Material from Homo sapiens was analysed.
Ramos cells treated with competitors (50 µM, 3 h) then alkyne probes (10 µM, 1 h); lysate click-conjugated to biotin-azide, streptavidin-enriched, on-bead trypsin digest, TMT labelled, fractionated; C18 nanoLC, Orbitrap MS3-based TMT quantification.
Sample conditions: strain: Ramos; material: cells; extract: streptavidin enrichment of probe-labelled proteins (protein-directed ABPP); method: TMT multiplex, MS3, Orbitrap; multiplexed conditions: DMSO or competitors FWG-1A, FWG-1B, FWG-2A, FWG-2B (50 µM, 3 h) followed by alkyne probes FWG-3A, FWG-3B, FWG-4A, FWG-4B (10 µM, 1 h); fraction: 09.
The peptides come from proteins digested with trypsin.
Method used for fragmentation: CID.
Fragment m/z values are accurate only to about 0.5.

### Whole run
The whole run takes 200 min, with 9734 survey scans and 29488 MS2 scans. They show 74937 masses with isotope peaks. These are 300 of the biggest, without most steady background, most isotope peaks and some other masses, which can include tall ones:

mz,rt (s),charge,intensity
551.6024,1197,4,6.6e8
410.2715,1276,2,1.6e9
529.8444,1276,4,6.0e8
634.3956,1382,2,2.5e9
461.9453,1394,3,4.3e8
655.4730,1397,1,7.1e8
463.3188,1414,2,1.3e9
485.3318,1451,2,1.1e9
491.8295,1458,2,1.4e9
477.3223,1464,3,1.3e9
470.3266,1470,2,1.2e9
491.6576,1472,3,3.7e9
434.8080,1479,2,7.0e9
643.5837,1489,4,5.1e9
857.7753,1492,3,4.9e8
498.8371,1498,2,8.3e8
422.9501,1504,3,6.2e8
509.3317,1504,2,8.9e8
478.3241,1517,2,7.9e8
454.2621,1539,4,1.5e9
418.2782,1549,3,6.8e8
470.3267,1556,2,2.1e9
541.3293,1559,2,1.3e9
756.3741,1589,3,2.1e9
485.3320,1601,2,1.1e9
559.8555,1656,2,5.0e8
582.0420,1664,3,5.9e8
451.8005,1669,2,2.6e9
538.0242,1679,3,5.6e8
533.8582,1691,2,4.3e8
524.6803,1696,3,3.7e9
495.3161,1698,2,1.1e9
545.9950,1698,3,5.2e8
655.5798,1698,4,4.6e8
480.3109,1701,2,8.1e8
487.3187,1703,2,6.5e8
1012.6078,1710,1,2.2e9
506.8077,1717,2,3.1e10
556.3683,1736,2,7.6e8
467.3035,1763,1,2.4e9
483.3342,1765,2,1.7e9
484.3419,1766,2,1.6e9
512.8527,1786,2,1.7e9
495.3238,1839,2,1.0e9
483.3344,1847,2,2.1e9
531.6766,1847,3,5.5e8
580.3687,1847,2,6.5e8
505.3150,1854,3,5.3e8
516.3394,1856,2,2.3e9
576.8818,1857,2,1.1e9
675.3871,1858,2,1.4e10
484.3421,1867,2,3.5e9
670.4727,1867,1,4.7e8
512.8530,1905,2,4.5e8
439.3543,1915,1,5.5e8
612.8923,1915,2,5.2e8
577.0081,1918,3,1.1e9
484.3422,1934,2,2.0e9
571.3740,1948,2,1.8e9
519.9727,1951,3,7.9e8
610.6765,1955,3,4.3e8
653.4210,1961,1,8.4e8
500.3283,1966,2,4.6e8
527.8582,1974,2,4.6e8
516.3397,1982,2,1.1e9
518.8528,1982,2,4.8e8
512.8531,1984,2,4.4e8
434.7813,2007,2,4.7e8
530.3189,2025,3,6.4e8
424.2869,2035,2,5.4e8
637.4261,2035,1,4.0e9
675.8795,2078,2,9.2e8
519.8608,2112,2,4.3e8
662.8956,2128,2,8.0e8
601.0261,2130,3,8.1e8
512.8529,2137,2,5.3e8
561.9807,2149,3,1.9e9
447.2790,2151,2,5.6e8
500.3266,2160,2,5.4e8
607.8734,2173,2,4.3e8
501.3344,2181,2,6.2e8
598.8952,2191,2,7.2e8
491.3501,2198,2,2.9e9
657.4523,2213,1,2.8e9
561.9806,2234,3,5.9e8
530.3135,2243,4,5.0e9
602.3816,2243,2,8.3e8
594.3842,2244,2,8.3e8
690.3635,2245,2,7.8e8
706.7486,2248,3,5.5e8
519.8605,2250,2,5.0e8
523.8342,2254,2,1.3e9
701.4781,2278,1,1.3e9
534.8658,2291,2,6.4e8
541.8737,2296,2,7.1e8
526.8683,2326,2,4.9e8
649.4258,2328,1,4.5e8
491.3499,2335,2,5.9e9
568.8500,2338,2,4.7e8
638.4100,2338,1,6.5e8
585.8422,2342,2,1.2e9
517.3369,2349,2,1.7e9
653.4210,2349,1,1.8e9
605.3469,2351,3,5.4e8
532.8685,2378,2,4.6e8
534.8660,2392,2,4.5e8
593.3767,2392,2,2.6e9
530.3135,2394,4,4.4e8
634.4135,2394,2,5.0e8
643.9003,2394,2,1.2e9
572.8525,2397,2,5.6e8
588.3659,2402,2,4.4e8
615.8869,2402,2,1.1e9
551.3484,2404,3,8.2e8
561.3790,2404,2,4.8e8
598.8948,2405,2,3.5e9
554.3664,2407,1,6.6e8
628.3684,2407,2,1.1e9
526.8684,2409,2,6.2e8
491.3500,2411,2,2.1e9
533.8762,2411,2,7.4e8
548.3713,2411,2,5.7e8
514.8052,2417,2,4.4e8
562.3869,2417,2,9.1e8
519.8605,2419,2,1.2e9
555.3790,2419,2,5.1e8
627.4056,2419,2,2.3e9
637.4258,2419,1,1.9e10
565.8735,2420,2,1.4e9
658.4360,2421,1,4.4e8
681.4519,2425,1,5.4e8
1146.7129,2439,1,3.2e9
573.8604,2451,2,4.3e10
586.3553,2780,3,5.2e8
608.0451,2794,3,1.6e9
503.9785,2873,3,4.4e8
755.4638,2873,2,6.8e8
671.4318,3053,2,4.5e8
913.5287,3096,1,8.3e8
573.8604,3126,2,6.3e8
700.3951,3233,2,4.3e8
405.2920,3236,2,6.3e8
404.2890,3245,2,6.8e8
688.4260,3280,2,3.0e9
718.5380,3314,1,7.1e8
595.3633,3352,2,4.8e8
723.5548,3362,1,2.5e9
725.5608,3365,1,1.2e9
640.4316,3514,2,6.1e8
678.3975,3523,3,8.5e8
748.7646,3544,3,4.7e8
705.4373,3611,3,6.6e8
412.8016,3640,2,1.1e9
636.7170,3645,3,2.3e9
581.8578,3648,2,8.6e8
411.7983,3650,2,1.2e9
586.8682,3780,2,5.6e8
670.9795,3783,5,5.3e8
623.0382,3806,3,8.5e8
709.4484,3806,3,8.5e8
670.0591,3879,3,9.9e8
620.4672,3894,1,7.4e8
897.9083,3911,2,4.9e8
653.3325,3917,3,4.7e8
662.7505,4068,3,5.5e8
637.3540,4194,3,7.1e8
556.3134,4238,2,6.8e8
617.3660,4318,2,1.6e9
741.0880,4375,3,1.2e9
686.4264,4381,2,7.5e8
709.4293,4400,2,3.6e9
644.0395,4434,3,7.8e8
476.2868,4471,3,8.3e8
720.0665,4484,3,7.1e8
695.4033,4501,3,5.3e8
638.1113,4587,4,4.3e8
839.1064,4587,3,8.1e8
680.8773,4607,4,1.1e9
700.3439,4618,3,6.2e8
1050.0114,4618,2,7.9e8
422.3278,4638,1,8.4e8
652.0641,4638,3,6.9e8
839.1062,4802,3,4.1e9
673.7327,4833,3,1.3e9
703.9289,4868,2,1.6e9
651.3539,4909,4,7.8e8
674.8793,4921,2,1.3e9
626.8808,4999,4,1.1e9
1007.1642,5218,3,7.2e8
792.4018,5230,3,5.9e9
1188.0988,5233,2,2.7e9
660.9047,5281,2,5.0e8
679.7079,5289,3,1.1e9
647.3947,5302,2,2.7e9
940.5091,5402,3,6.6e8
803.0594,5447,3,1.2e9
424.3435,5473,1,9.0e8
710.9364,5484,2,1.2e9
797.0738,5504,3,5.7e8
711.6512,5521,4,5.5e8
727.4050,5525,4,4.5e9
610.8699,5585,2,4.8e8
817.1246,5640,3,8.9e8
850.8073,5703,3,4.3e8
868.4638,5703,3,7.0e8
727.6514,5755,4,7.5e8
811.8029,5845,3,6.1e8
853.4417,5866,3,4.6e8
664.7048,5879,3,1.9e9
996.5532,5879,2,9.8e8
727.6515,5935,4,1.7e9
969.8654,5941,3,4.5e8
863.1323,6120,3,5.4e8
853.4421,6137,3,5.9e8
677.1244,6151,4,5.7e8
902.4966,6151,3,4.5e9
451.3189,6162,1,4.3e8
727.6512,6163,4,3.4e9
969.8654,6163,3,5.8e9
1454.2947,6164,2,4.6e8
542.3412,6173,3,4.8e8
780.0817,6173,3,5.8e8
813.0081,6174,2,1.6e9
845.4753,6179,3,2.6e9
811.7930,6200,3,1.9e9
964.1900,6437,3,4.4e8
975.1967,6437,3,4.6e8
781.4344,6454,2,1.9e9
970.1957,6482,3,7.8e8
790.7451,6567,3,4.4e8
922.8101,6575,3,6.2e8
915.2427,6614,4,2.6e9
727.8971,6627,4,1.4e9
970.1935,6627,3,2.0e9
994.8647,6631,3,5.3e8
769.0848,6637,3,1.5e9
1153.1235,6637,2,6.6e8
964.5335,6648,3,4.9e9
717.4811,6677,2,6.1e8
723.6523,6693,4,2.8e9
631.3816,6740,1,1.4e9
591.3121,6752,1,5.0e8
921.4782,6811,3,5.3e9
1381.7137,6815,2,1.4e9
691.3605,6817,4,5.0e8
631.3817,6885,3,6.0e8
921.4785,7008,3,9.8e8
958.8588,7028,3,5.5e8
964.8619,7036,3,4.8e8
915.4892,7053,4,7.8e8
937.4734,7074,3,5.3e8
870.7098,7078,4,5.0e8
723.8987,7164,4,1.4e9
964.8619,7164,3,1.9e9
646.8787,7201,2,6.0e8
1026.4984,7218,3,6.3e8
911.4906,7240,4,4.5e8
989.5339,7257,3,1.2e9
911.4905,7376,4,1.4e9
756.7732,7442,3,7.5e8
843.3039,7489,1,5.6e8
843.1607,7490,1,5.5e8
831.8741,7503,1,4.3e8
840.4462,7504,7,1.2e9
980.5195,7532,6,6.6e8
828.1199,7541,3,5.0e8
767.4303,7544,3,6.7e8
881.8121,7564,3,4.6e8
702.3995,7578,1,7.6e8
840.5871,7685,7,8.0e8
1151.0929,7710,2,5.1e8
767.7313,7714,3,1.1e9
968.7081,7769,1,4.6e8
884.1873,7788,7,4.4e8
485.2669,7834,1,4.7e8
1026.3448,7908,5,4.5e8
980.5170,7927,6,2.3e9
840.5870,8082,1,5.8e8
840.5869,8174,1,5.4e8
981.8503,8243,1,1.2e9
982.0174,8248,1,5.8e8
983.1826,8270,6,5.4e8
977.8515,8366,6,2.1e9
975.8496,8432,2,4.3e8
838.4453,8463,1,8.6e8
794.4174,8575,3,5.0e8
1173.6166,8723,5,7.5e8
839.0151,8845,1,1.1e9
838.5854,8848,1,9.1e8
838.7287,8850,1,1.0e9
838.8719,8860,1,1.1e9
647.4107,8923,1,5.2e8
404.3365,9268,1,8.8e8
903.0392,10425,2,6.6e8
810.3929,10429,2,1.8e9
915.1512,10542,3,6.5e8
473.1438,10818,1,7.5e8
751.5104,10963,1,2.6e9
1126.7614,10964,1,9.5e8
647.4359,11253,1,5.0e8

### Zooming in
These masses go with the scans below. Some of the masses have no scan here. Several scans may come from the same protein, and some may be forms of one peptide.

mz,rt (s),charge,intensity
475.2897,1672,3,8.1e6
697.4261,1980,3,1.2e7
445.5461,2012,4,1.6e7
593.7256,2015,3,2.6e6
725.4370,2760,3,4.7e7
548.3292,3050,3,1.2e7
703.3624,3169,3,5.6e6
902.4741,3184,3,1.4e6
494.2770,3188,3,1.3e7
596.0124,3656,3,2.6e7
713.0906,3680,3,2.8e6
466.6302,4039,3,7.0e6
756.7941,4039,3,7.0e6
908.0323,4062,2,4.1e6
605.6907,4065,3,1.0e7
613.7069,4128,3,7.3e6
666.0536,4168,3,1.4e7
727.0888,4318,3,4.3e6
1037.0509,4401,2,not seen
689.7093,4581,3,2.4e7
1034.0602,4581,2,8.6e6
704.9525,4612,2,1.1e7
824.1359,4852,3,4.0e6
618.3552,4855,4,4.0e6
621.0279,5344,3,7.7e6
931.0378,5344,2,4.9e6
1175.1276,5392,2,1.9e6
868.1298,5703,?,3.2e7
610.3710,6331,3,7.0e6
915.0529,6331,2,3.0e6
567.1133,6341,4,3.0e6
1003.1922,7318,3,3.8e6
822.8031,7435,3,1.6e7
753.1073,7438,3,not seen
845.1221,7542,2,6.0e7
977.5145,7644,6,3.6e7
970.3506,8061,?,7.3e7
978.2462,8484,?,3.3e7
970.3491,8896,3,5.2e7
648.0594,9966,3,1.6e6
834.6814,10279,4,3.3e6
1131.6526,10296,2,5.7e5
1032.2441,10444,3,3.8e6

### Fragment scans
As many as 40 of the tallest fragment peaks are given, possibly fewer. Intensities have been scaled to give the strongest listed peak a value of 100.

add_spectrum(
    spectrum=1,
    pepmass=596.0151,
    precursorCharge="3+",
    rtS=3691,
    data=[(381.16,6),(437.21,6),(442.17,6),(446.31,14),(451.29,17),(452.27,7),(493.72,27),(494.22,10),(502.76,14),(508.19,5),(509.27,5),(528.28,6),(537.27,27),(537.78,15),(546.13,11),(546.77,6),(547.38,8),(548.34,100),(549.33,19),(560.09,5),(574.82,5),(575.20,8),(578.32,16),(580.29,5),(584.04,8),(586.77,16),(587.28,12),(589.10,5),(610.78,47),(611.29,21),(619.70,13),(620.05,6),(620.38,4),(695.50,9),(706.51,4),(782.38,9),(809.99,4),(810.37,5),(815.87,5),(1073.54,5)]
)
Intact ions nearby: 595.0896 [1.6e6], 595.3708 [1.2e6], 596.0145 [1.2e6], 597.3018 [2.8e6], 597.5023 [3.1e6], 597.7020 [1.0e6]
Labelled peaks:
  437.21 b6-H2O^2
  446.31 b6^2
  451.29 y1
  493.72 b7-H2O^2
  502.76 b7^2
  537.27 b8-H2O^2
  546.13 b8^2
  548.34 y2
  549.33 y2 isotope
  610.78 b9-H2O^2
  619.70 b9^2
  695.50 y3
  782.38 y4
  1073.54 b8-H2O
Putative peptide: [+304.2071]-SQAQATISFPK[+304.2071] 90%
Source protein: Cell division control protein 6 homolog (CDC6, Q99741)

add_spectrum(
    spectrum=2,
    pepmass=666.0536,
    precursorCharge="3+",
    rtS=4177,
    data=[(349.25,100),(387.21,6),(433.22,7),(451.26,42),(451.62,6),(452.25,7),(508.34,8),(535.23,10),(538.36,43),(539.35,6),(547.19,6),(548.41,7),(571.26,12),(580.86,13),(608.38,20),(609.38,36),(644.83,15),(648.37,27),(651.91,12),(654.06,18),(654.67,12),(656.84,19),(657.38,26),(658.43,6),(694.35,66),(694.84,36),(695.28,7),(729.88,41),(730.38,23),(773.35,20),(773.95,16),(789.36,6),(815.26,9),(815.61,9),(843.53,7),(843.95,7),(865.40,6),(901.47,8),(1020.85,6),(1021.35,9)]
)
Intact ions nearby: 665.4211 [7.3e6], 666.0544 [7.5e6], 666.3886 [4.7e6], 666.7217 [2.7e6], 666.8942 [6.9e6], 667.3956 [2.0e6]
Labelled peaks:
  433.22 b1
  451.26 y1
  538.36 y2
  539.35 y2 isotope
  547.19 b2
  548.41 y7^2
  580.86 b7^2
  609.38 y3
  644.83 b8^2
  694.35 b9^2
  729.88 b10^2
  773.35 b11^2 or y11-H2O^2
  901.47 b5
Putative peptide: [+304.2071]-QNLQIC[+57.0215]VQVASK[+304.2071] 70% or [+304.2071]-QNLQLC[+57.0215]VQVASK[+304.2071] 30%
I/L variants: identical fragment masses.
Source protein: Clathrin heavy chain 1 (CLTC, Q00610) (or a close relative)

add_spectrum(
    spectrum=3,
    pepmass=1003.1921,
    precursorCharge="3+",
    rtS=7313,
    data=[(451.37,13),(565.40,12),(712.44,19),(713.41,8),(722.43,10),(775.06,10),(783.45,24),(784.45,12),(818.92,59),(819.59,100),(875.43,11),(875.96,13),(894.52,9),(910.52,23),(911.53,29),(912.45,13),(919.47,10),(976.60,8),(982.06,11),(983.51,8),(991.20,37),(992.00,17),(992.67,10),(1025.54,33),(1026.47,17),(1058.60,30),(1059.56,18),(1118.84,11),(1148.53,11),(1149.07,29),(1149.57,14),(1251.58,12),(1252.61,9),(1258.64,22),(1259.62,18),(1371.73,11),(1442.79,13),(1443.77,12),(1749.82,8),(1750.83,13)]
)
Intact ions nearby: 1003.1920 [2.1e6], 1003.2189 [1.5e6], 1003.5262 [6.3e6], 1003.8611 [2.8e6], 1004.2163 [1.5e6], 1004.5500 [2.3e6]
Labelled peaks:
  451.37 y1
  565.40 y2
  712.44 y3
  713.41 y3 isotope
  783.45 y4
  784.45 y4 isotope
  818.92 b13^2
  875.43 b14^2
  894.52 y5-NH3
  910.52 b6
  911.53 y5
  912.45 y5 isotope
  919.47 b15^2
  983.51 y15-NH3^2 or y15-H2O^2
  1025.54 b7
  1026.47 b7 isotope
  1058.60 y6
  1059.56 y6 isotope
  1149.07 b19^2
  1251.58 b9
  1252.61 b9 isotope
  1258.64 y8
  1259.62 y8 isotope
  1371.73 y9
  1749.82 b14
Putative peptide: [+304.2071]-AVTGYNDPETGNIISLFQAM[+15.9949]NK[+304.2071] 99%
Source protein: Desmoplakin (DSP, P15924)

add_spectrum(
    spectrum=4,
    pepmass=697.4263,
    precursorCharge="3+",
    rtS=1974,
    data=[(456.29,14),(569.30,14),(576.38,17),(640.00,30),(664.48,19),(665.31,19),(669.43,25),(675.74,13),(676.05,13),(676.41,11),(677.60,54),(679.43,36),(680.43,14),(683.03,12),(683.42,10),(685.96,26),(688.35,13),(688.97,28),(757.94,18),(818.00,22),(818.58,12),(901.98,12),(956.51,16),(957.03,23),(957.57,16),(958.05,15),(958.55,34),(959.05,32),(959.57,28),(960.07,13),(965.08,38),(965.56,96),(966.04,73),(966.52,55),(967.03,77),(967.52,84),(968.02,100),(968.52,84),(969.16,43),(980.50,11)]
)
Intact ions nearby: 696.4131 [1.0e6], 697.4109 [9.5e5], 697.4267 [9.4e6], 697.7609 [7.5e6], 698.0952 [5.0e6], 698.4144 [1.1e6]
Labelled peaks:
  576.38 b3
  679.43 b10^2
  757.94 y12^2
Putative peptide: [+304.2071]-ALSRGAELRVPGGAK[+304.2071] 25% or something else 75%
Source protein: ADP-ribosylation factor-like protein 16 (ARL16, Q0P5N6), if the peptide is right

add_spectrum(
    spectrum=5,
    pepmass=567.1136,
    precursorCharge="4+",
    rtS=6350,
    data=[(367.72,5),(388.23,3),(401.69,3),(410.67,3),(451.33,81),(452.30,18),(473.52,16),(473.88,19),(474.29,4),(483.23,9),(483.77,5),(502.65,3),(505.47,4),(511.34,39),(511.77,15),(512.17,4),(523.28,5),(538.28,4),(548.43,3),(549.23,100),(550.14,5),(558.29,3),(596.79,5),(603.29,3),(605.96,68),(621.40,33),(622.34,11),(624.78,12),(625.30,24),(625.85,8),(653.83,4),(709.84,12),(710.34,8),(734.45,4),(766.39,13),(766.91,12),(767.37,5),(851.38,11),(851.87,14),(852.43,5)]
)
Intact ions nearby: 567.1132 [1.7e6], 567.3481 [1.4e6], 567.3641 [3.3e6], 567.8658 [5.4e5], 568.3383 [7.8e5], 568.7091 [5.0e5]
Labelled peaks:
  451.33 y1
  452.30 y1 isotope
  483.23 b3^2
  621.40 y3
  622.34 y3 isotope
  709.84 b7^2
  734.45 y4
  766.39 b8^2
  851.87 b10^2
Putative peptide: [+304.2071]-DIK[+304.2071]PENLLLGLK[+304.2071] 99%
Source protein: Aurora kinase B (AURKB, Q96GD4)

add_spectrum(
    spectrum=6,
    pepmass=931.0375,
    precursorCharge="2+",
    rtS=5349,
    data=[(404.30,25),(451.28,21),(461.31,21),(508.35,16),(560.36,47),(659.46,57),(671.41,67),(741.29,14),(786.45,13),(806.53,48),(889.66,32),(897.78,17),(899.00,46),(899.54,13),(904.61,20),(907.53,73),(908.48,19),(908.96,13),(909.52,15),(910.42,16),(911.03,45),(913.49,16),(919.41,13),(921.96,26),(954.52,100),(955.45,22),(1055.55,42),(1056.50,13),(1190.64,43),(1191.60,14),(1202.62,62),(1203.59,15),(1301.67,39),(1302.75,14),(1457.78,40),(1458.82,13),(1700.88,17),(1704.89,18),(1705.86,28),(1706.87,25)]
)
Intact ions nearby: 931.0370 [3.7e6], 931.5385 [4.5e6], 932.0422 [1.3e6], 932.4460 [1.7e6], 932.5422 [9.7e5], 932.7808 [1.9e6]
Labelled peaks:
  404.30 b1
  451.28 y1
  461.31 b2
  508.35 y2
  560.36 b3
  659.46 b4
  671.41 y3
  786.45 y4
  806.53 b5
  907.53 b6
  908.48 b6 isotope
  921.96 precursor-H2O^2
  954.52 y6
  955.45 y6 isotope
  1055.55 y7
  1056.50 y7 isotope
  1190.64 b9
  1191.60 b9 isotope
  1202.62 y8
  1203.59 y8 isotope
  1301.67 y9
  1302.75 y9 isotope
  1457.78 y11
  1458.82 y11 isotope
Putative peptide: [+304.2071]-VGVVFTPADYGK[+304.2071] 99%
Source protein: Transmembrane protein 131-like (TMEM131L, A2VDJ0)

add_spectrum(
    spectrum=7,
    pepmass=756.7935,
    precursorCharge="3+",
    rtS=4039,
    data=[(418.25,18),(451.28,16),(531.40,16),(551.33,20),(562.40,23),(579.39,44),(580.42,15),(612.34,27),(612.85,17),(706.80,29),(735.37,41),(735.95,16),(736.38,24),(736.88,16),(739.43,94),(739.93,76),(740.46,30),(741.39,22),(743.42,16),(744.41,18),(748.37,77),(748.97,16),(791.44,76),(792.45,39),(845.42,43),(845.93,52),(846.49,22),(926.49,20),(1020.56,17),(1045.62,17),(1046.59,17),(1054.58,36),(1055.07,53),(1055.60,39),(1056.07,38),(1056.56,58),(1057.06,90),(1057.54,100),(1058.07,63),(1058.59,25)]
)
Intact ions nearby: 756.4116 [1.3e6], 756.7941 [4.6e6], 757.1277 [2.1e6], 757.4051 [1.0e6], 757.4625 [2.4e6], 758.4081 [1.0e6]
Labelled peaks:
  418.25 b1
  451.28 y1
  531.40 b2
  551.33 y9^3
  562.40 y2-NH3
  579.39 y2
  580.42 y2 isotope
  739.43 b8^2
  791.44 y4
  792.45 y4 isotope
  845.93 b10^2
  926.49 y11^2
  1045.62 b7
Putative peptide: [+304.2071]-LLSGLQEK[+304.2071]PDQK[+304.2071] 99%
Source protein: Symplekin (SYMPK, Q92797)

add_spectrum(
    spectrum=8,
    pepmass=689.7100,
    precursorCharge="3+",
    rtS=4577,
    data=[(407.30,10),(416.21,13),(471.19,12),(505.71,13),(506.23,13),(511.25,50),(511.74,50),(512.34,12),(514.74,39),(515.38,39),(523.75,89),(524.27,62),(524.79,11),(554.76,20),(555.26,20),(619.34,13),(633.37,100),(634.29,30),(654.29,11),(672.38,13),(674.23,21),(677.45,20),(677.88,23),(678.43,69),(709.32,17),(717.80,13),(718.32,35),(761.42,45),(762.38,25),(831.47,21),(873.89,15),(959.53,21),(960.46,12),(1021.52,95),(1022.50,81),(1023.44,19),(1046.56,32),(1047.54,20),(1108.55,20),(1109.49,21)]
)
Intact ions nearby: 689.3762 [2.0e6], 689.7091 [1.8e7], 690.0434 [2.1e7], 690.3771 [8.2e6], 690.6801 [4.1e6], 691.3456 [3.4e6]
Labelled peaks:
  511.25 y8^2
  514.74 b7-H2O^2
  523.75 b7^2
  555.26 y9^2
  633.37 b3
  634.29 b3 isotope
  654.29 b9^2
  718.32 y12^2
  761.42 y6
  762.38 y6 isotope
  831.47 b5 or y14^2
  959.53 b6
  960.46 b6 isotope
  1021.52 y8
  1046.56 b7
  1047.54 b7 isotope
  1108.55 y9
Putative peptide: [+304.2071]-TVQPTQSPYPTQLFR 90%
Source protein: ETS-related transcription factor Elf-1 (ELF1, P32519)

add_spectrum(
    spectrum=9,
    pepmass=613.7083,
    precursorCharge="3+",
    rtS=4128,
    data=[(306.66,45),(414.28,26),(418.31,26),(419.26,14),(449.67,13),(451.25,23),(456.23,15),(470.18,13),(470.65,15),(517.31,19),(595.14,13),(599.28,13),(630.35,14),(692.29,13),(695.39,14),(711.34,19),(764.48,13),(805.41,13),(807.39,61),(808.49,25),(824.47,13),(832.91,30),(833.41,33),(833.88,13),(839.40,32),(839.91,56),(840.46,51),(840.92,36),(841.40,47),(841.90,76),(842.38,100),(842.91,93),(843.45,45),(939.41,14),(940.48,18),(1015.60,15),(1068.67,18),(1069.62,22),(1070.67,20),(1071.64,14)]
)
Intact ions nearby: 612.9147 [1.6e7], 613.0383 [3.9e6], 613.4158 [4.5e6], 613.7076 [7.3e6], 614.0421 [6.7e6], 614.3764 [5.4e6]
Labelled peaks:
  306.66 y5^2
  418.31 b1
  456.23 y4
  517.31 b2
  630.35 b3
  692.29 b10^2
  711.34 y13^2
  824.47 y7
  833.41 b13^2
  1015.60 b7
Putative peptide: [+304.2071]-LVLNTAVPDRLPAR 99%
Source protein: Cell division control protein 6 homolog (CDC6, Q99741)

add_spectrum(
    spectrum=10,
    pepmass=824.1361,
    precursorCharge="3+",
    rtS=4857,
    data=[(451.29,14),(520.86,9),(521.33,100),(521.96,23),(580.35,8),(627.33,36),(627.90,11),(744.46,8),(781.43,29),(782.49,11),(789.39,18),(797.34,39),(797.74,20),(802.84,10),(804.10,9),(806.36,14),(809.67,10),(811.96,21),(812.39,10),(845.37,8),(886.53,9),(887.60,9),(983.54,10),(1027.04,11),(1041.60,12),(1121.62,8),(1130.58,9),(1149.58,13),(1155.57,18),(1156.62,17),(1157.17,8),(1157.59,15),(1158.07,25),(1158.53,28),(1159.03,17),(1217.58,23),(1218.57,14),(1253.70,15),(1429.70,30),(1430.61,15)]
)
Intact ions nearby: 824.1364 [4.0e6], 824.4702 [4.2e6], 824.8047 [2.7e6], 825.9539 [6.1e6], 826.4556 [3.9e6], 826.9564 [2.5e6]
Labelled peaks:
  451.29 y1
  521.33 y4^2
  627.33 y6^2
  744.46 y8^2
  781.43 b4
  782.49 b4 isotope
  845.37 y10^2
  983.54 b6
  1027.04 y13^2
  1041.60 y4
  1130.58 b7
  1156.62 y5
  1217.58 b8
  1218.57 b8 isotope
  1253.70 y6
  1429.70 b10
  1430.61 b10 isotope
Putative peptide: [+304.2071]-LTFDTTFSPN[+0.9840]TGK[+304.2071]K[+304.2071] 99%
Source protein: Non-selective voltage-gated ion channel VDAC2 (VDAC2, P45880)

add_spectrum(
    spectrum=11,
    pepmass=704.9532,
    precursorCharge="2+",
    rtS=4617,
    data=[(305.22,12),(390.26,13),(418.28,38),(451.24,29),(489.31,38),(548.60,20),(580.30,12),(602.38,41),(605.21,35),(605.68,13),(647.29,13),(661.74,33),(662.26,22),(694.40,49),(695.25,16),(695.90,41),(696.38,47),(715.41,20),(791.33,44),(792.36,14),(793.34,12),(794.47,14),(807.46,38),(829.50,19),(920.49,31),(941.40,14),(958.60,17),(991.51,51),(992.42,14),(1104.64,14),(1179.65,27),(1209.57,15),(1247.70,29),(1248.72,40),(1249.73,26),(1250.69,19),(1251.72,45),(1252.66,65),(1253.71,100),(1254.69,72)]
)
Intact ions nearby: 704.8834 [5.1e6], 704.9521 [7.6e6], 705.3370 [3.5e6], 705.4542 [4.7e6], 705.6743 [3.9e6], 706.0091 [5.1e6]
Labelled peaks:
  390.26 a1
  418.28 b1
  451.24 y1
  489.31 b2
  580.30 y2
  602.38 b3
  694.40 y3
  695.25 y3 isotope
  696.38 precursor-H2O^2
  715.41 b4
  807.46 y4
  829.50 b5
  920.49 y5
  958.60 b6
  991.51 y6
  992.42 y6 isotope
Putative peptide: [+304.2071]-LALLNEK[+304.2071] 99%
Source protein: Nuclear mitotic apparatus protein 1 (NUMA1, Q14980)

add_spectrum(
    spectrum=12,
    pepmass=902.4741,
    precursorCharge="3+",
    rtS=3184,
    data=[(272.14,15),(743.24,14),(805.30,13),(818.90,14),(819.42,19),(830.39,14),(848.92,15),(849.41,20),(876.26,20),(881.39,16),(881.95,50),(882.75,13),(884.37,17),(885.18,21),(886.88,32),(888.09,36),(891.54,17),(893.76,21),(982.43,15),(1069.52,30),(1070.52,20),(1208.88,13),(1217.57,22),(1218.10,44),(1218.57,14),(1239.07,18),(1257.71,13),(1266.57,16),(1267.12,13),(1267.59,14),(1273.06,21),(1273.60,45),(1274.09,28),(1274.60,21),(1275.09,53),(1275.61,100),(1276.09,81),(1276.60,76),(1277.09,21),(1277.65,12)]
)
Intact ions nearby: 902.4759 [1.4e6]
Labelled peaks:
  272.14 y2
  743.24 y7
  819.42 b13^2
  830.39 y8
  849.41 b6-H2O
  884.37 y9-NH3
  982.43 b17^2
  1069.52 y11
  1070.52 y11 isotope
  1208.88 b22-H2O^2
  1218.10 b22^2
  1266.57 b23^2
Putative peptide: [+304.2071]-SGLAFSRPSQLSTPAASPSASEPR 90%
Source protein: F-box/WD repeat-containing protein 9 (FBXW9, Q5XUX1)

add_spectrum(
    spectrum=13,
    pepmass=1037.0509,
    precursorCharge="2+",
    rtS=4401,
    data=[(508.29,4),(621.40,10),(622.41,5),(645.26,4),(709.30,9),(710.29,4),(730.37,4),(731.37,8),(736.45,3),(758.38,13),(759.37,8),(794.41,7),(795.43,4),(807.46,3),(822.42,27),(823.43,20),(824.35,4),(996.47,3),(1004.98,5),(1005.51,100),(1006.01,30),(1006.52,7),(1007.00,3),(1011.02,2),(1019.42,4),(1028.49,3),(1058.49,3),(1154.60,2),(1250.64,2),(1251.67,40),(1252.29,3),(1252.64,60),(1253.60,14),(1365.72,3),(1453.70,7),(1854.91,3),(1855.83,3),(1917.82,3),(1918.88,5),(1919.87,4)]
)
Labelled peaks:
  508.29 y2
  621.40 y3
  622.41 y3 isotope
  709.30 b3
  710.29 b3 isotope
  736.45 y4
  794.41 a4
  807.46 y5
  822.42 b4
  1154.60 y8
  1251.67 y9
Putative peptide: [+304.2071]-PM[+15.9949]C[+57.0215]IPPSYADLGK[+304.2071] 99%
Source protein: Non-selective voltage-gated ion channel VDAC2 (VDAC2, P45880)

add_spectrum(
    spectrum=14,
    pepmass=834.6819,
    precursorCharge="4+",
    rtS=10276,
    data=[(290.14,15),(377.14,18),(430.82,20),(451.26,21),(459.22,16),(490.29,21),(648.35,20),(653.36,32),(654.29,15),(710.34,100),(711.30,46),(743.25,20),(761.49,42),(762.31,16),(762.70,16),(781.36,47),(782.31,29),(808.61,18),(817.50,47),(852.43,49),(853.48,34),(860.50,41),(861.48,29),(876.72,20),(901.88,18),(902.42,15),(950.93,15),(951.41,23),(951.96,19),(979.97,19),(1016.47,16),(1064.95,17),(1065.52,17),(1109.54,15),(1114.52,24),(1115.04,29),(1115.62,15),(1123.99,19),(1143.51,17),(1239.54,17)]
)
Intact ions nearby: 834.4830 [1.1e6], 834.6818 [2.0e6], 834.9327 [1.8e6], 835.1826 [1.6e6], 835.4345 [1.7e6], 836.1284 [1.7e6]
Labelled peaks:
  290.14 y2
  377.14 y3
  430.82 b6^2
  459.22 b7^2
  490.29 y4 or b2
  648.35 b4
  653.36 y5
  654.29 y5 isotope
  710.34 y6
  711.30 y6 isotope
  761.49 b5
  762.31 b5 isotope
  781.36 y7
  782.31 y7 isotope
  852.43 y8
  853.48 y8 isotope
  860.50 b6
  861.48 b6 isotope
  901.88 b15^2
  951.41 b16^2
  979.97 b17^2
  1064.95 b19^2
  1109.54 y11
Putative peptide: [+304.2071]-GQSALVGSSYM[+15.9949]SALEVGGLVGSIAAGYLSDR 90%
Source protein: Glucose-6-phosphate exchanger SLC37A4 (SLC37A4, O43826)

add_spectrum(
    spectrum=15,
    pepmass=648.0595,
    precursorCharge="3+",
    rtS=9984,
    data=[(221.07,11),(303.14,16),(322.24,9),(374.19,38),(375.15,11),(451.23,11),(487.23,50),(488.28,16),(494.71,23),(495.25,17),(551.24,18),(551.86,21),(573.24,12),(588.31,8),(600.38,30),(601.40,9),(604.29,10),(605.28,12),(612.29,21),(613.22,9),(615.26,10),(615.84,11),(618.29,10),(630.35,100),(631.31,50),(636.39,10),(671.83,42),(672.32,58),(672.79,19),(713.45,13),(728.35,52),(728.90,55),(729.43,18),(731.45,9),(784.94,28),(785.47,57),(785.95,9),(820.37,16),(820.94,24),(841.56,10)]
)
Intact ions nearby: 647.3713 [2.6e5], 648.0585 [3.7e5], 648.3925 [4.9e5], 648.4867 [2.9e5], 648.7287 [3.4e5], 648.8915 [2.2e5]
Labelled peaks:
  303.14 y2
  374.19 y3
  375.15 y3 isotope
  487.23 y4
  488.28 y4 isotope
  551.24 b7^2
  600.38 y5
  601.40 y5 isotope
  615.84 b8^2
  618.29 b3
  672.32 b9^2
  713.45 y6
  728.90 b10^2
  731.45 b4
  785.47 b11^2
  820.94 b12^2
  841.56 y7 or b5-H2O
Putative peptide: [+304.2071]-EALLQELQLIIAQR 90%
Source protein: Protein WWC3 (WWC3, Q9ULE0)

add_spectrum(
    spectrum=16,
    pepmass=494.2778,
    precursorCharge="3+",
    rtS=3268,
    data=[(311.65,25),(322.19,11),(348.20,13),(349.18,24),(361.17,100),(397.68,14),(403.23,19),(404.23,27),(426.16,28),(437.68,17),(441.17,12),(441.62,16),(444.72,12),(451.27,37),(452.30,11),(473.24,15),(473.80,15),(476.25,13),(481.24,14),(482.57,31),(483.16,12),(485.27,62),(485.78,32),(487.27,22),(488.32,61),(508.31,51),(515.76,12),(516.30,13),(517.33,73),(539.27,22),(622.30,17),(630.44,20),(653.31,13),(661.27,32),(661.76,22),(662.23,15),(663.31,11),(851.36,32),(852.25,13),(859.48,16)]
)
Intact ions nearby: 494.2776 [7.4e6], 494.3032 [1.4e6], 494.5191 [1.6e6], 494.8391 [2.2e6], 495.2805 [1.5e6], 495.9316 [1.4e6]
Labelled peaks:
  311.65 y4^2
  322.19 y2
  397.68 y6^2
  404.23 b1
  426.16 y7^2
  482.57 y8^2
  485.27 y3
  488.32 precursor-H2O^3
  517.33 b2
  539.27 y9^2
  622.30 y4
  630.44 b3
  851.36 y7
  852.25 y7 isotope
  859.48 b6
Putative peptide: [+304.2071]-VILGGDHYFR 99%
Source protein: Kinesin-like protein KIF14 (KIF14, Q15058)

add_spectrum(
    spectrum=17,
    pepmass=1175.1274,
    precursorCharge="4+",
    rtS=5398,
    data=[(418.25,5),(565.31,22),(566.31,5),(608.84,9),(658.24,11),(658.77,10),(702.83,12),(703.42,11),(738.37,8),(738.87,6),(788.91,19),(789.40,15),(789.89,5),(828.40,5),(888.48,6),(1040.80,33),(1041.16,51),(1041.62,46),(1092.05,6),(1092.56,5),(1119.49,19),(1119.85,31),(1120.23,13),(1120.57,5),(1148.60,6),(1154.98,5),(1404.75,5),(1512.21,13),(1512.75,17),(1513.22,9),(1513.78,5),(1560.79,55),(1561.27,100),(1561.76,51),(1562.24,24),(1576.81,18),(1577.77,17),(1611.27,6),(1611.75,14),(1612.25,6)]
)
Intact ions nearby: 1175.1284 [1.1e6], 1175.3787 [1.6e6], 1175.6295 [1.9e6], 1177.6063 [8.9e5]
Labelled peaks:
  418.25 b1
  565.31 b2
  566.31 b2 isotope
  702.83 b11^2
  738.37 b12^2
  788.91 b13^2
  888.48 b5
  1041.16 y26^3
  1119.49 a8
  1154.98 y30^3
  1404.75 b11
  1512.75 y25^2
  1561.27 y26^2
  1576.81 b13
  1577.77 b13 isotope
  1611.75 y27^2
Putative peptide: [+304.2071]-IFPPETSASVAATPPPSTASAPAAVNSSASADK[+304.2071]PLSNM[+15.9949]K[+304.2071] selected as M+1 60% or something else 40%
Source protein: Poly [ADP-ribose] polymerase 1 (PARP1, P09874), if the peptide is right

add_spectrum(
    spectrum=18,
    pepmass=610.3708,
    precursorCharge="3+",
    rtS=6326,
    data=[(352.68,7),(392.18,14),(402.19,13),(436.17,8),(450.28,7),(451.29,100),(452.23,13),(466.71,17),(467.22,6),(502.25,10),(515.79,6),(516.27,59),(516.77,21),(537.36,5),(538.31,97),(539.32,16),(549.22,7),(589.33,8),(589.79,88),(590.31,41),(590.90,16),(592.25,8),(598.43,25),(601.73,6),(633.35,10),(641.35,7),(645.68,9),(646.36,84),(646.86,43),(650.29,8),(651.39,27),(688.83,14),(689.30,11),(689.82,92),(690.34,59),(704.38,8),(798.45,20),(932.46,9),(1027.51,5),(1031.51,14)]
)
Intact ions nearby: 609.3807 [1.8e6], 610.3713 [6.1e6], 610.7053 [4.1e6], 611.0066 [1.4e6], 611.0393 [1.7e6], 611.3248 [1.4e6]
Labelled peaks:
  392.18 b1
  451.29 y1
  452.23 y1 isotope
  466.71 b6^2
  516.27 b7^2
  538.31 y2
  539.32 y2 isotope
  589.79 b8^2
  590.31 b3
  633.35 y3-H2O
  646.36 b9^2
  651.39 y3
  689.82 b10^2
  798.45 y4
  932.46 b6
  1031.51 b7
Putative peptide: [+304.2071]-SVVLNDVFLSK[+304.2071] 99%
Source protein: Transmembrane protein 131-like (TMEM131L, A2VDJ0)

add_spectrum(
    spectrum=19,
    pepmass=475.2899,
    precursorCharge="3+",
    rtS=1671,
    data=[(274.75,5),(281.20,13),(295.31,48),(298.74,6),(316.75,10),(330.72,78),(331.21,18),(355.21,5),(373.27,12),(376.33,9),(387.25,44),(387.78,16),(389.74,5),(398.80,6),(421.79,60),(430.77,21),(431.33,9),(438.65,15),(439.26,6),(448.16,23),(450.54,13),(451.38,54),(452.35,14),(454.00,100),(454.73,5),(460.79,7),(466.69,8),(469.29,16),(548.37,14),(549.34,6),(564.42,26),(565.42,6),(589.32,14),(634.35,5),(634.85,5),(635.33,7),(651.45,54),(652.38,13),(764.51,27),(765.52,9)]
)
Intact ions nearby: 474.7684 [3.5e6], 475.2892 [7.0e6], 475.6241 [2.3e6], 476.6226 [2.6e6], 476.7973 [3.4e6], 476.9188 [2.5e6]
Labelled peaks:
  295.31 b2^2
  330.72 b3^2
  387.25 b4^2
  421.79 b5-H2O^2
  430.77 b5^2
  451.38 y1
  469.29 precursor-H2O^3
  564.42 y2
  565.42 y2 isotope
  589.32 b2
  634.35 y3-NH3
  651.45 y3
  652.38 y3 isotope
  764.51 y4
  765.52 y4 isotope
Putative peptide: [+304.2071]-M[+15.9949]HALSLK[+304.2071] 99%
Source protein: Nuclear pore complex protein Nup155 (NUP155, O75694)

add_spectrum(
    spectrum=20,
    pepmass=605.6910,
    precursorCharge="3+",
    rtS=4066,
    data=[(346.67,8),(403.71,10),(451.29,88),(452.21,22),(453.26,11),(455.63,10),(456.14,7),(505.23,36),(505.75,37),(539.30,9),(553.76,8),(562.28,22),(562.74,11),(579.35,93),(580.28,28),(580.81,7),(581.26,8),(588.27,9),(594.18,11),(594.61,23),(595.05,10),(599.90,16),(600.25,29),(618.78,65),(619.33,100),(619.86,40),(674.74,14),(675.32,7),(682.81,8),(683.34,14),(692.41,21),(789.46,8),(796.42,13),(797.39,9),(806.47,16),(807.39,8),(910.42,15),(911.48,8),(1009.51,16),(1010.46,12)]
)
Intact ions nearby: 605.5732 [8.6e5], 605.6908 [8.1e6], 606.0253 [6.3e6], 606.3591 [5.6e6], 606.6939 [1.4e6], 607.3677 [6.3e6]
Labelled peaks:
  346.67 y3^2
  403.71 y4^2
  451.29 y1
  452.21 y1 isotope
  455.63 b6^2
  505.75 b7^2
  539.30 b2
  562.74 b8^2
  579.35 y2
  580.28 y2 isotope
  599.90 precursor-H2O^3
  619.33 b9^2
  675.32 y3-NH3
  682.81 b10^2
  683.34 b4
  692.41 y3
  789.46 y4-NH3
  796.42 b5
  806.47 y4
  807.39 y4 isotope
  910.42 b6
  911.48 b6 isotope
  1009.51 b7
  1010.46 b7 isotope
Putative peptide: [+304.2071]-YASGINVNLQK[+304.2071] 99%
Source protein: Transmembrane protein 131-like (TMEM131L, A2VDJ0)

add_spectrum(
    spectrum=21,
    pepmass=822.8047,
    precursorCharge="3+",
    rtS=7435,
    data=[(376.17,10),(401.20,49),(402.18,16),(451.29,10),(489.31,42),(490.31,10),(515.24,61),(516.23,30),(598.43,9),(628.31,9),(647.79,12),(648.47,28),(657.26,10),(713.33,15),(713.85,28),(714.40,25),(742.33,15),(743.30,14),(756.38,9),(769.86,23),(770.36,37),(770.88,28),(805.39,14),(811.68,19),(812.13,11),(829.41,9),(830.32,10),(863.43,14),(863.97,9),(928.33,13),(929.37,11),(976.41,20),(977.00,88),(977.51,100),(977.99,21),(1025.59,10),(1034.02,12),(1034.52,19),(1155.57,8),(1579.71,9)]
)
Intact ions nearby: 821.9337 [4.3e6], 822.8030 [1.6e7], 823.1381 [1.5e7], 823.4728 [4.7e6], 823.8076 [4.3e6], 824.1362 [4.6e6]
Labelled peaks:
  376.17 b1
  401.20 y3
  402.18 y3 isotope
  489.31 b2
  490.31 b2 isotope
  515.24 y4
  598.43 b11-H2O^2
  628.31 y5
  647.79 b12-H2O^2
  657.26 b12^2
  713.85 b13^2
  742.33 y6
  756.38 b5 or y14^2
  770.36 b14^2
  829.41 y7
  863.43 b16^2
  928.33 y8
  977.00 b18^2
  1034.02 b19^2
Putative peptide: [+304.2071]-AIPGLAGAGNSVLLVSNLNPER 90%
Source protein: Polypyrimidine tract-binding protein 1 (PTBP1, P26599)

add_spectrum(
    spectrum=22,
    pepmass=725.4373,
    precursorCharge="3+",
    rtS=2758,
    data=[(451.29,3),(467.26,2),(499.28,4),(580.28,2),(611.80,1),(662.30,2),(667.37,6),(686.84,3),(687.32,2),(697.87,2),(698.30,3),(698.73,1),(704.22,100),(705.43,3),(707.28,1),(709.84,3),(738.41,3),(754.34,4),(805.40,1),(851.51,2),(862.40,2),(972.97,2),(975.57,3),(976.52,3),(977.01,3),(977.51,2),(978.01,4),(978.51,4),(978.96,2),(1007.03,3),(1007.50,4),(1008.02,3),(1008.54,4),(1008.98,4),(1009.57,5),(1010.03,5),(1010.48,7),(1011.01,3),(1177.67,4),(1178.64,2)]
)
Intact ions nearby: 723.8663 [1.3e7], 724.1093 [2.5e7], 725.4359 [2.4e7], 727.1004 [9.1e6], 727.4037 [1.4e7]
Labelled peaks:
  451.29 y1
  499.28 b3^2
  667.37 y3
  738.41 y4
  851.51 y5
  1177.67 y8
  1178.64 y8 isotope
Putative peptide: [+304.2071]-M[+15.9949]IK[+304.2071]PQTLASEK[+304.2071] 90%
Source protein: Peroxiredoxin-like 2A (PRXL2A, Q9BRX8)

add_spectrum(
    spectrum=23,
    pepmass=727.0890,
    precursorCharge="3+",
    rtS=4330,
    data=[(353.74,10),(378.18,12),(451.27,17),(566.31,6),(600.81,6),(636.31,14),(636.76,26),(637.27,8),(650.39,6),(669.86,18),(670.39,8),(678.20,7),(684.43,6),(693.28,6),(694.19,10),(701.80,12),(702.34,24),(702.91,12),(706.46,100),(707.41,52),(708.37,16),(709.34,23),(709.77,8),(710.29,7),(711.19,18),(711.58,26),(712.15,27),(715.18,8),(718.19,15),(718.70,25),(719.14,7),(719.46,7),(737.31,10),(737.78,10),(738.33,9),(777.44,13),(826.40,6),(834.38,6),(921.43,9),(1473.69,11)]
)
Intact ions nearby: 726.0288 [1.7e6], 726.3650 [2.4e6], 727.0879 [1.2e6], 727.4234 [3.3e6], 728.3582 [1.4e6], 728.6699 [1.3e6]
Labelled peaks:
  353.74 y4^2
  378.18 a1
  451.27 y1
  566.31 b8^2
  600.81 b9-H2O^2
  636.31 b10-H2O^2
  701.80 b11^2
  706.46 y4
  707.41 y4 isotope
  737.78 b12^2
  777.44 y5
  834.38 b5
  921.43 b6
  1473.69 b12
Putative peptide: [+304.2071]-TVQSNSPISALAPTGK[+304.2071] 90%
Source protein: Vesicle-associated membrane protein-associated protein B/C (VAPB, O95292)

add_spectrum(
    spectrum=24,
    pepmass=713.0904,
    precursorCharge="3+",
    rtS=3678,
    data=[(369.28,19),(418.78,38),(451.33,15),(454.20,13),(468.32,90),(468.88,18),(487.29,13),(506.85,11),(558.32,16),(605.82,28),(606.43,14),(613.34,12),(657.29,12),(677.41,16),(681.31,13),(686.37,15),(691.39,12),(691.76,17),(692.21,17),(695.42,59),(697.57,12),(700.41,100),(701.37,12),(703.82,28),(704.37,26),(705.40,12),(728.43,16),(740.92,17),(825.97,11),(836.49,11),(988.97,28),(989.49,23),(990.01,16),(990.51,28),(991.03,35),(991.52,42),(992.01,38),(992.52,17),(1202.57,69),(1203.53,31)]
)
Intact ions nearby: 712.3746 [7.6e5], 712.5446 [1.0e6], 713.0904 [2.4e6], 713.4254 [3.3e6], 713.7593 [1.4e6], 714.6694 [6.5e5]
Labelled peaks:
  369.28 b1^2
  418.78 b2^2
  468.32 b3^2
  487.29 y4
  558.32 y5
  657.29 y6
  728.43 y7
  740.92 b8^2
  825.97 b10^2
  836.49 b2
  1202.57 y11
  1203.53 y11 isotope
Putative peptide: [+304.2071]-K[+304.2071]VVPTFEAVAPQSR 99%
Source protein: HAUS augmin-like complex subunit 5 (HAUS5, O94927)

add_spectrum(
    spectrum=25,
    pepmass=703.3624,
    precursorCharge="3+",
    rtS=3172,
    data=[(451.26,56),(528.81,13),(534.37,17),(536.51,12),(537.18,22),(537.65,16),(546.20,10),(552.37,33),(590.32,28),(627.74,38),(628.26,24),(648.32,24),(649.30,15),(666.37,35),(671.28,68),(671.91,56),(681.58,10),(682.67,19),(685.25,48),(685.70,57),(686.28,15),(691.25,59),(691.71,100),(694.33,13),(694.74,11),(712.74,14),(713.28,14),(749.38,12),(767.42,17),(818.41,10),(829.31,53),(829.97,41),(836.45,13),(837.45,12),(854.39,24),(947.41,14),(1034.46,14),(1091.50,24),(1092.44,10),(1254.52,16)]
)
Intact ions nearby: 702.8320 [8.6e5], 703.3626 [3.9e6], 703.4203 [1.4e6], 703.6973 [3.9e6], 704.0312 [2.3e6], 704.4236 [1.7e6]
Labelled peaks:
  451.26 y1
  528.81 y7-H2O^2
  534.37 y2-H2O
  537.18 b8-H2O^2 or b2-H2O
  546.20 b8^2
  552.37 y2
  627.74 b9^2
  648.32 y3-H2O
  666.37 y3
  671.28 b10^2
  713.28 b4
  749.38 y4-H2O
  767.42 y4
  829.31 b13^2
  836.45 y5-H2O
  854.39 y5
  947.41 b6
  1034.46 b7
  1091.50 b8
  1092.44 b8 isotope
  1254.52 b9
Putative peptide: [+304.2071]-SYASSFSGYSTNTK[+304.2071] 99%
Source protein: Protein WWC3 (WWC3, Q9ULE0)

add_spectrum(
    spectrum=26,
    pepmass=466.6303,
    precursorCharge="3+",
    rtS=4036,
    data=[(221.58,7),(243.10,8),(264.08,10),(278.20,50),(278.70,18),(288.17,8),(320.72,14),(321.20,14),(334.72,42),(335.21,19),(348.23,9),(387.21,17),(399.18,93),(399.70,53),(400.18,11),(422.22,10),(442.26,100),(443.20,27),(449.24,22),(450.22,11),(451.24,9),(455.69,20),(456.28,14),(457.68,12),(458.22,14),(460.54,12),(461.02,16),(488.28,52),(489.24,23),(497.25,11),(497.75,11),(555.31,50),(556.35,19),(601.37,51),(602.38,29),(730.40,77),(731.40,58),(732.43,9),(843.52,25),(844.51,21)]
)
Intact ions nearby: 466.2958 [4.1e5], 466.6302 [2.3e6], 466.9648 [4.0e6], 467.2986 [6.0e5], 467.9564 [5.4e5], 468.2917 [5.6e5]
Labelled peaks:
  221.58 b1^2
  278.20 b2^2
  288.17 y2
  334.72 b3^2
  387.21 y3
  399.18 b4^2
  422.22 y7^2
  442.26 b1
  443.20 b1 isotope
  455.69 b5^2
  460.54 precursor-H2O^3
  488.28 y4
  489.24 y4 isotope
  497.25 b6-H2O^2
  555.31 b2
  556.35 b2 isotope
  601.37 y5
  730.40 y6
  843.52 y7
Putative peptide: [+304.2071]-HILEITVLR 99%
Source protein: Kinesin-like protein KIF14 (KIF14, Q15058)

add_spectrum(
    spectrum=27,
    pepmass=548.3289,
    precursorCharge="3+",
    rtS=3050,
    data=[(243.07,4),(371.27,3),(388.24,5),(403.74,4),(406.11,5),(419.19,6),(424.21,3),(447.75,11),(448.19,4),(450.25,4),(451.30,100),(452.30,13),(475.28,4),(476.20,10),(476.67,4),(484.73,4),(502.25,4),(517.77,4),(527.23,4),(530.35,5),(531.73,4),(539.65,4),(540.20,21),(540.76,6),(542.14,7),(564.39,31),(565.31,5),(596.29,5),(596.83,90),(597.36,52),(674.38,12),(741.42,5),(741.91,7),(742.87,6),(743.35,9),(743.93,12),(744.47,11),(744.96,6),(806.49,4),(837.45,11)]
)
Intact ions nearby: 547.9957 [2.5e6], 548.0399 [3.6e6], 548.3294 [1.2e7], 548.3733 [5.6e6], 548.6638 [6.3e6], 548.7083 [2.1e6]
Labelled peaks:
  447.75 y5^2
  451.30 y1
  452.30 y1 isotope
  476.20 b6^2
  540.20 b7^2 or y7^2
  564.39 y2
  596.83 b8^2
Putative peptide: [+304.2071]-LM[+15.9949]ALSNEIK[+304.2071] 65% or something else 35%
Source protein: Myomesin-2 (MYOM2, P54296), if the peptide is right

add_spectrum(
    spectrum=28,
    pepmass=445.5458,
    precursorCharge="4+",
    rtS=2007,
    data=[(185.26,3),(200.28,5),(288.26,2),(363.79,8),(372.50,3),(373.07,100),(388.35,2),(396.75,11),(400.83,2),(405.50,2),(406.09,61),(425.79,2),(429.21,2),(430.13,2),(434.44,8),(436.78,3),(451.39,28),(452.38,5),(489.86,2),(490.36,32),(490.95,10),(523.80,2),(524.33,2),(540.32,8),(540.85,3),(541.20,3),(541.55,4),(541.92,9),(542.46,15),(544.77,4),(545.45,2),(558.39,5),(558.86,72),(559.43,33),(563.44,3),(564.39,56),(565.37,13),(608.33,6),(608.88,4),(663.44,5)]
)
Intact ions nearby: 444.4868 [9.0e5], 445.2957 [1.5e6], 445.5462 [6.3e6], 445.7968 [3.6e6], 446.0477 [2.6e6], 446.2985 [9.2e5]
Labelled peaks:
  373.07 b4^3
  400.83 y4^2
  406.09 b5^3
  451.39 y1
  452.38 y1 isotope
  490.36 b3^2
  558.86 b4^2
  564.39 y2
  565.37 y2 isotope
  663.44 y3
Putative peptide: [+304.2071]-K[+304.2071]LEHVIK[+304.2071] 99%
Source protein: Cyclin-T1 (CCNT1, O60563) (or a close relative)

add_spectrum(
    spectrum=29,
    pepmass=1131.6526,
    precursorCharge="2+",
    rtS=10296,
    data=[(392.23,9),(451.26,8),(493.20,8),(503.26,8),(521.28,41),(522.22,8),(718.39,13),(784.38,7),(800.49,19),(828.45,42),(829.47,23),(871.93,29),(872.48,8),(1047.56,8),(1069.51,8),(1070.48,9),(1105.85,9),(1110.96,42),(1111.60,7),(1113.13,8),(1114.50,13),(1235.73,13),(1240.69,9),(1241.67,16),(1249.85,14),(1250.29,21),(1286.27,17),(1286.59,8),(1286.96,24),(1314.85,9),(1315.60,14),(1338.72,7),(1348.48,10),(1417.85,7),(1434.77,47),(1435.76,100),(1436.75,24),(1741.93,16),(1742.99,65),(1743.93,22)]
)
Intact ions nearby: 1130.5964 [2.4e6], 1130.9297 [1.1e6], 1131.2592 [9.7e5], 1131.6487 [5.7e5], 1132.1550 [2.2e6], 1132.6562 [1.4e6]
Labelled peaks:
  392.23 b1
  493.20 a2
  503.26 b2-H2O
  521.28 b2
  522.22 b2 isotope
  718.39 y13^2
  800.49 a5
  828.45 b5
  829.47 b5 isotope
  871.93 y16^2
  1240.69 y11
  1417.85 y13-NH3
  1434.77 y13
  1741.93 y16
Putative peptide: [+304.2071]-SEPPLPPGGQELLELLLR 60% or something else 40%
Source protein: G-protein-signaling modulator 3 (GPSM3, Q9Y4H4), if the peptide is right

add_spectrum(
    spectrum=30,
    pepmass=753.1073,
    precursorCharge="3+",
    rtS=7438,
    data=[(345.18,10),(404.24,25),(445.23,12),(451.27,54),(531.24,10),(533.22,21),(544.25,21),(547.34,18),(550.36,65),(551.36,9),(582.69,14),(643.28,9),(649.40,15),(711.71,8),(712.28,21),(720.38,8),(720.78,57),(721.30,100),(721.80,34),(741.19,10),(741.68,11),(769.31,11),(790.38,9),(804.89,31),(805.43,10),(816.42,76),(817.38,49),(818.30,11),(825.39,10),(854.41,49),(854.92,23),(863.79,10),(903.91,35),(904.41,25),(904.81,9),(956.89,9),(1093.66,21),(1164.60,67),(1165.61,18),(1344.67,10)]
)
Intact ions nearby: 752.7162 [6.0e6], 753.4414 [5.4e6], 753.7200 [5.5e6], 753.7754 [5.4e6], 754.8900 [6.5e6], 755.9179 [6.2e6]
Labelled peaks:
  451.27 y1
  533.22 b7^2
  547.34 y7^2
  550.36 y2
  551.36 y2 isotope
  582.69 b8^2
  649.40 y3
  720.38 y4
  769.31 b11^2
  804.89 b12^2
  854.41 b13^2
  903.91 b14^2
  1093.66 y7
  1164.60 b8
  1165.61 b8 isotope
Putative peptide: [+304.2071]-SM[+15.9949]LDQLGVPLYAVVK[+304.2071] 90%
Source protein: Peroxiredoxin-like 2A (PRXL2A, Q9BRX8)

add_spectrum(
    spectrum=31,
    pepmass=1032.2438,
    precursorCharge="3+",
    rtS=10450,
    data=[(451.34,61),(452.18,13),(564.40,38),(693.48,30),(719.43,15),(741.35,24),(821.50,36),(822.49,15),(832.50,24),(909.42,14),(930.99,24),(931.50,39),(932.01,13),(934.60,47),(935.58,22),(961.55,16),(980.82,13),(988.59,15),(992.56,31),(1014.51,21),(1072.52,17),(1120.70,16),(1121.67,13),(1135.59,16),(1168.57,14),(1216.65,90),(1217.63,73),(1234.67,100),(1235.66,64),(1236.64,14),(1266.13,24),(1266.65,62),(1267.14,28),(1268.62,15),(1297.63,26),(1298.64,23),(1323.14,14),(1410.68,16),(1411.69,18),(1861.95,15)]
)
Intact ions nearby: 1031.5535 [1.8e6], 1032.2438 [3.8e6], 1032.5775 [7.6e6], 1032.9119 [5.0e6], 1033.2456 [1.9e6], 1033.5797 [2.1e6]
Labelled peaks:
  451.34 y1
  452.18 y1 isotope
  564.40 y2
  693.48 y3
  719.43 b4
  821.50 y4
  822.49 y4 isotope
  832.50 b5
  931.50 y13^2
  934.60 y5
  935.58 y5 isotope
  961.55 b6
  980.82 y14^2
  1072.52 b17-H2O^2 or b17-NH3^2
  1120.70 y7
  1121.67 y7 isotope
  1135.59 b8
  1216.65 b9-H2O
  1217.63 b9-H2O isotope
  1234.67 b9
  1235.66 b9 isotope
  1266.65 b20^2
Putative peptide: [+304.2071]-EITAIESSVPC[+57.0215]QLLESVLQELK[+304.2071] 98%
Source protein: Nuclear pore complex protein Nup155 (NUP155, O75694)

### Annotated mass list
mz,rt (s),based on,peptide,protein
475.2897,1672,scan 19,[+304.2071]-M[+15.9949]HALSLK[+304.2071],NUP155
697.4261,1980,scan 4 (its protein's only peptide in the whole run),[+304.2071]-ALSRGAELRVPGGAK[+304.2071] (only a guess),"ARL16, if the peptide is right (rests on one peptide)"
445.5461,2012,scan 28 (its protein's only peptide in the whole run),[+304.2071]-K[+304.2071]LEHVIK[+304.2071],CCNT1 (or a close relative) (rests on one peptide)
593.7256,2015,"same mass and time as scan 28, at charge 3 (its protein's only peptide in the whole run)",[+304.2071]-K[+304.2071]LEHVIK[+304.2071],CCNT1 (or a close relative) (rests on one peptide)
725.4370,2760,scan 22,[+304.2071]-M[+15.9949]IK[+304.2071]PQTLASEK[+304.2071],PRXL2A
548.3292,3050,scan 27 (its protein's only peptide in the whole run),[+304.2071]-LM[+15.9949]ALSNEIK[+304.2071] (uncertain),"MYOM2, if the peptide is right (rests on one peptide)"
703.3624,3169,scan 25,[+304.2071]-SYASSFSGYSTNTK[+304.2071],WWC3
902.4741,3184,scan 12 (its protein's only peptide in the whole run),[+304.2071]-SGLAFSRPSQLSTPAASPSASEPR,FBXW9 (rests on one peptide)
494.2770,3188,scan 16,[+304.2071]-VILGGDHYFR,KIF14
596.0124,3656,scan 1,[+304.2071]-SQAQATISFPK[+304.2071],CDC6
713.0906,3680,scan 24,[+304.2071]-K[+304.2071]VVPTFEAVAPQSR,HAUS5
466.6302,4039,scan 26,[+304.2071]-HILEITVLR,KIF14
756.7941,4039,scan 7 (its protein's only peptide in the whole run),[+304.2071]-LLSGLQEK[+304.2071]PDQK[+304.2071],SYMPK (rests on one peptide)
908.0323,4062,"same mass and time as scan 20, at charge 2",[+304.2071]-YASGINVNLQK[+304.2071],TMEM131L
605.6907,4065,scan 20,[+304.2071]-YASGINVNLQK[+304.2071],TMEM131L
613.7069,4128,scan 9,[+304.2071]-LVLNTAVPDRLPAR,CDC6
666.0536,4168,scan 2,[+304.2071]-QNLQIC[+57.0215]VQVASK[+304.2071] (I or L uncertain),CLTC (or a close relative)
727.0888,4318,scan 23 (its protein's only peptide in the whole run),[+304.2071]-TVQSNSPISALAPTGK[+304.2071],VAPB (rests on one peptide)
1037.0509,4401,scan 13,[+304.2071]-PM[+15.9949]C[+57.0215]IPPSYADLGK[+304.2071],VDAC2
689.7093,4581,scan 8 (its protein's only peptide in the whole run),[+304.2071]-TVQPTQSPYPTQLFR,ELF1 (rests on one peptide)
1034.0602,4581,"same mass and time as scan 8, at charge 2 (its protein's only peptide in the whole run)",[+304.2071]-TVQPTQSPYPTQLFR,ELF1 (rests on one peptide)
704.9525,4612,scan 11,[+304.2071]-LALLNEK[+304.2071],NUMA1
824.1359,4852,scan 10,[+304.2071]-LTFDTTFSPN[+0.9840]TGK[+304.2071]K[+304.2071],VDAC2
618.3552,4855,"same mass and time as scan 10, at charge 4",[+304.2071]-LTFDTTFSPN[+0.9840]TGK[+304.2071]K[+304.2071],VDAC2
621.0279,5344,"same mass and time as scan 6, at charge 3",[+304.2071]-VGVVFTPADYGK[+304.2071],TMEM131L
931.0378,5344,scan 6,[+304.2071]-VGVVFTPADYGK[+304.2071],TMEM131L
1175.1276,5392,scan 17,[+304.2071]-IFPPETSASVAATPPPSTASAPAAVNSSASADK[+304.2071]PLSNM[+15.9949]K[+304.2071] selected as M+1 (uncertain),"PARP1, if the peptide is right"
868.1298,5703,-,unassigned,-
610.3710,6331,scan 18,[+304.2071]-SVVLNDVFLSK[+304.2071],TMEM131L
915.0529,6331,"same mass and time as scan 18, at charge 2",[+304.2071]-SVVLNDVFLSK[+304.2071],TMEM131L
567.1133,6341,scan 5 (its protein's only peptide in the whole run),[+304.2071]-DIK[+304.2071]PENLLLGLK[+304.2071],AURKB (rests on one peptide)
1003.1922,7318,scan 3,[+304.2071]-AVTGYNDPETGNIISLFQAM[+15.9949]NK[+304.2071],DSP
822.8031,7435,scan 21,[+304.2071]-AIPGLAGAGNSVLLVSNLNPER,PTBP1
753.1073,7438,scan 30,[+304.2071]-SM[+15.9949]LDQLGVPLYAVVK[+304.2071],PRXL2A
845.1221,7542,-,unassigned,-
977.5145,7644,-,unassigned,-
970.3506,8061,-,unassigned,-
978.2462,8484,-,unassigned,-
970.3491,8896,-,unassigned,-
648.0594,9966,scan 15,[+304.2071]-EALLQELQLIIAQR,WWC3
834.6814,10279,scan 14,[+304.2071]-GQSALVGSSYM[+15.9949]SALEVGGLVGSIAAGYLSDR,SLC37A4
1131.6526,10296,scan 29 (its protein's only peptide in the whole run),[+304.2071]-SEPPLPPGGQELLELLLR (uncertain),"GPSM3, if the peptide is right (rests on one peptide)"
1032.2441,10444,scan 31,[+304.2071]-EITAIESSVPC[+57.0215]QLLESVLQELK[+304.2071],NUP155

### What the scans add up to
- Scans 1 and 9: 2 peptides of Cell division control protein 6 homolog (CDC6, Q99741). These scans cover residues 6-16 and 162-175 of its 560 residues.
- Scans 6, 18 and 20: 3 peptides of Transmembrane protein 131-like (TMEM131L, A2VDJ0). These scans cover residues 419-429, 688-699 and 1034-1044 of its 1609 residues.
- Scans 10 and 13: 2 peptides of Non-selective voltage-gated ion channel VDAC2 (VDAC2, P45880). These scans cover residues 11-23 and 108-121 of its 294 residues.
- Scans 15 and 25: 2 peptides of Protein WWC3 (WWC3, Q9ULE0). These scans cover residues 194-207 and 402-415 of its 1216 residues.
- Scans 16 and 26: 2 peptides of Kinesin-like protein KIF14 (KIF14, Q15058). These scans cover residues 875-883 and 888-897 of its 1648 residues.
- Scans 19 and 31: 2 peptides of Nuclear pore complex protein Nup155 (NUP155, O75694). These scans cover residues 694-715 and 1241-1247 of its 1391 residues.
- Scans 22 and 30: 2 peptides of Peroxiredoxin-like 2A (PRXL2A, Q9BRX8). These scans cover residues 100-114 and 218-228 of its 229 residues.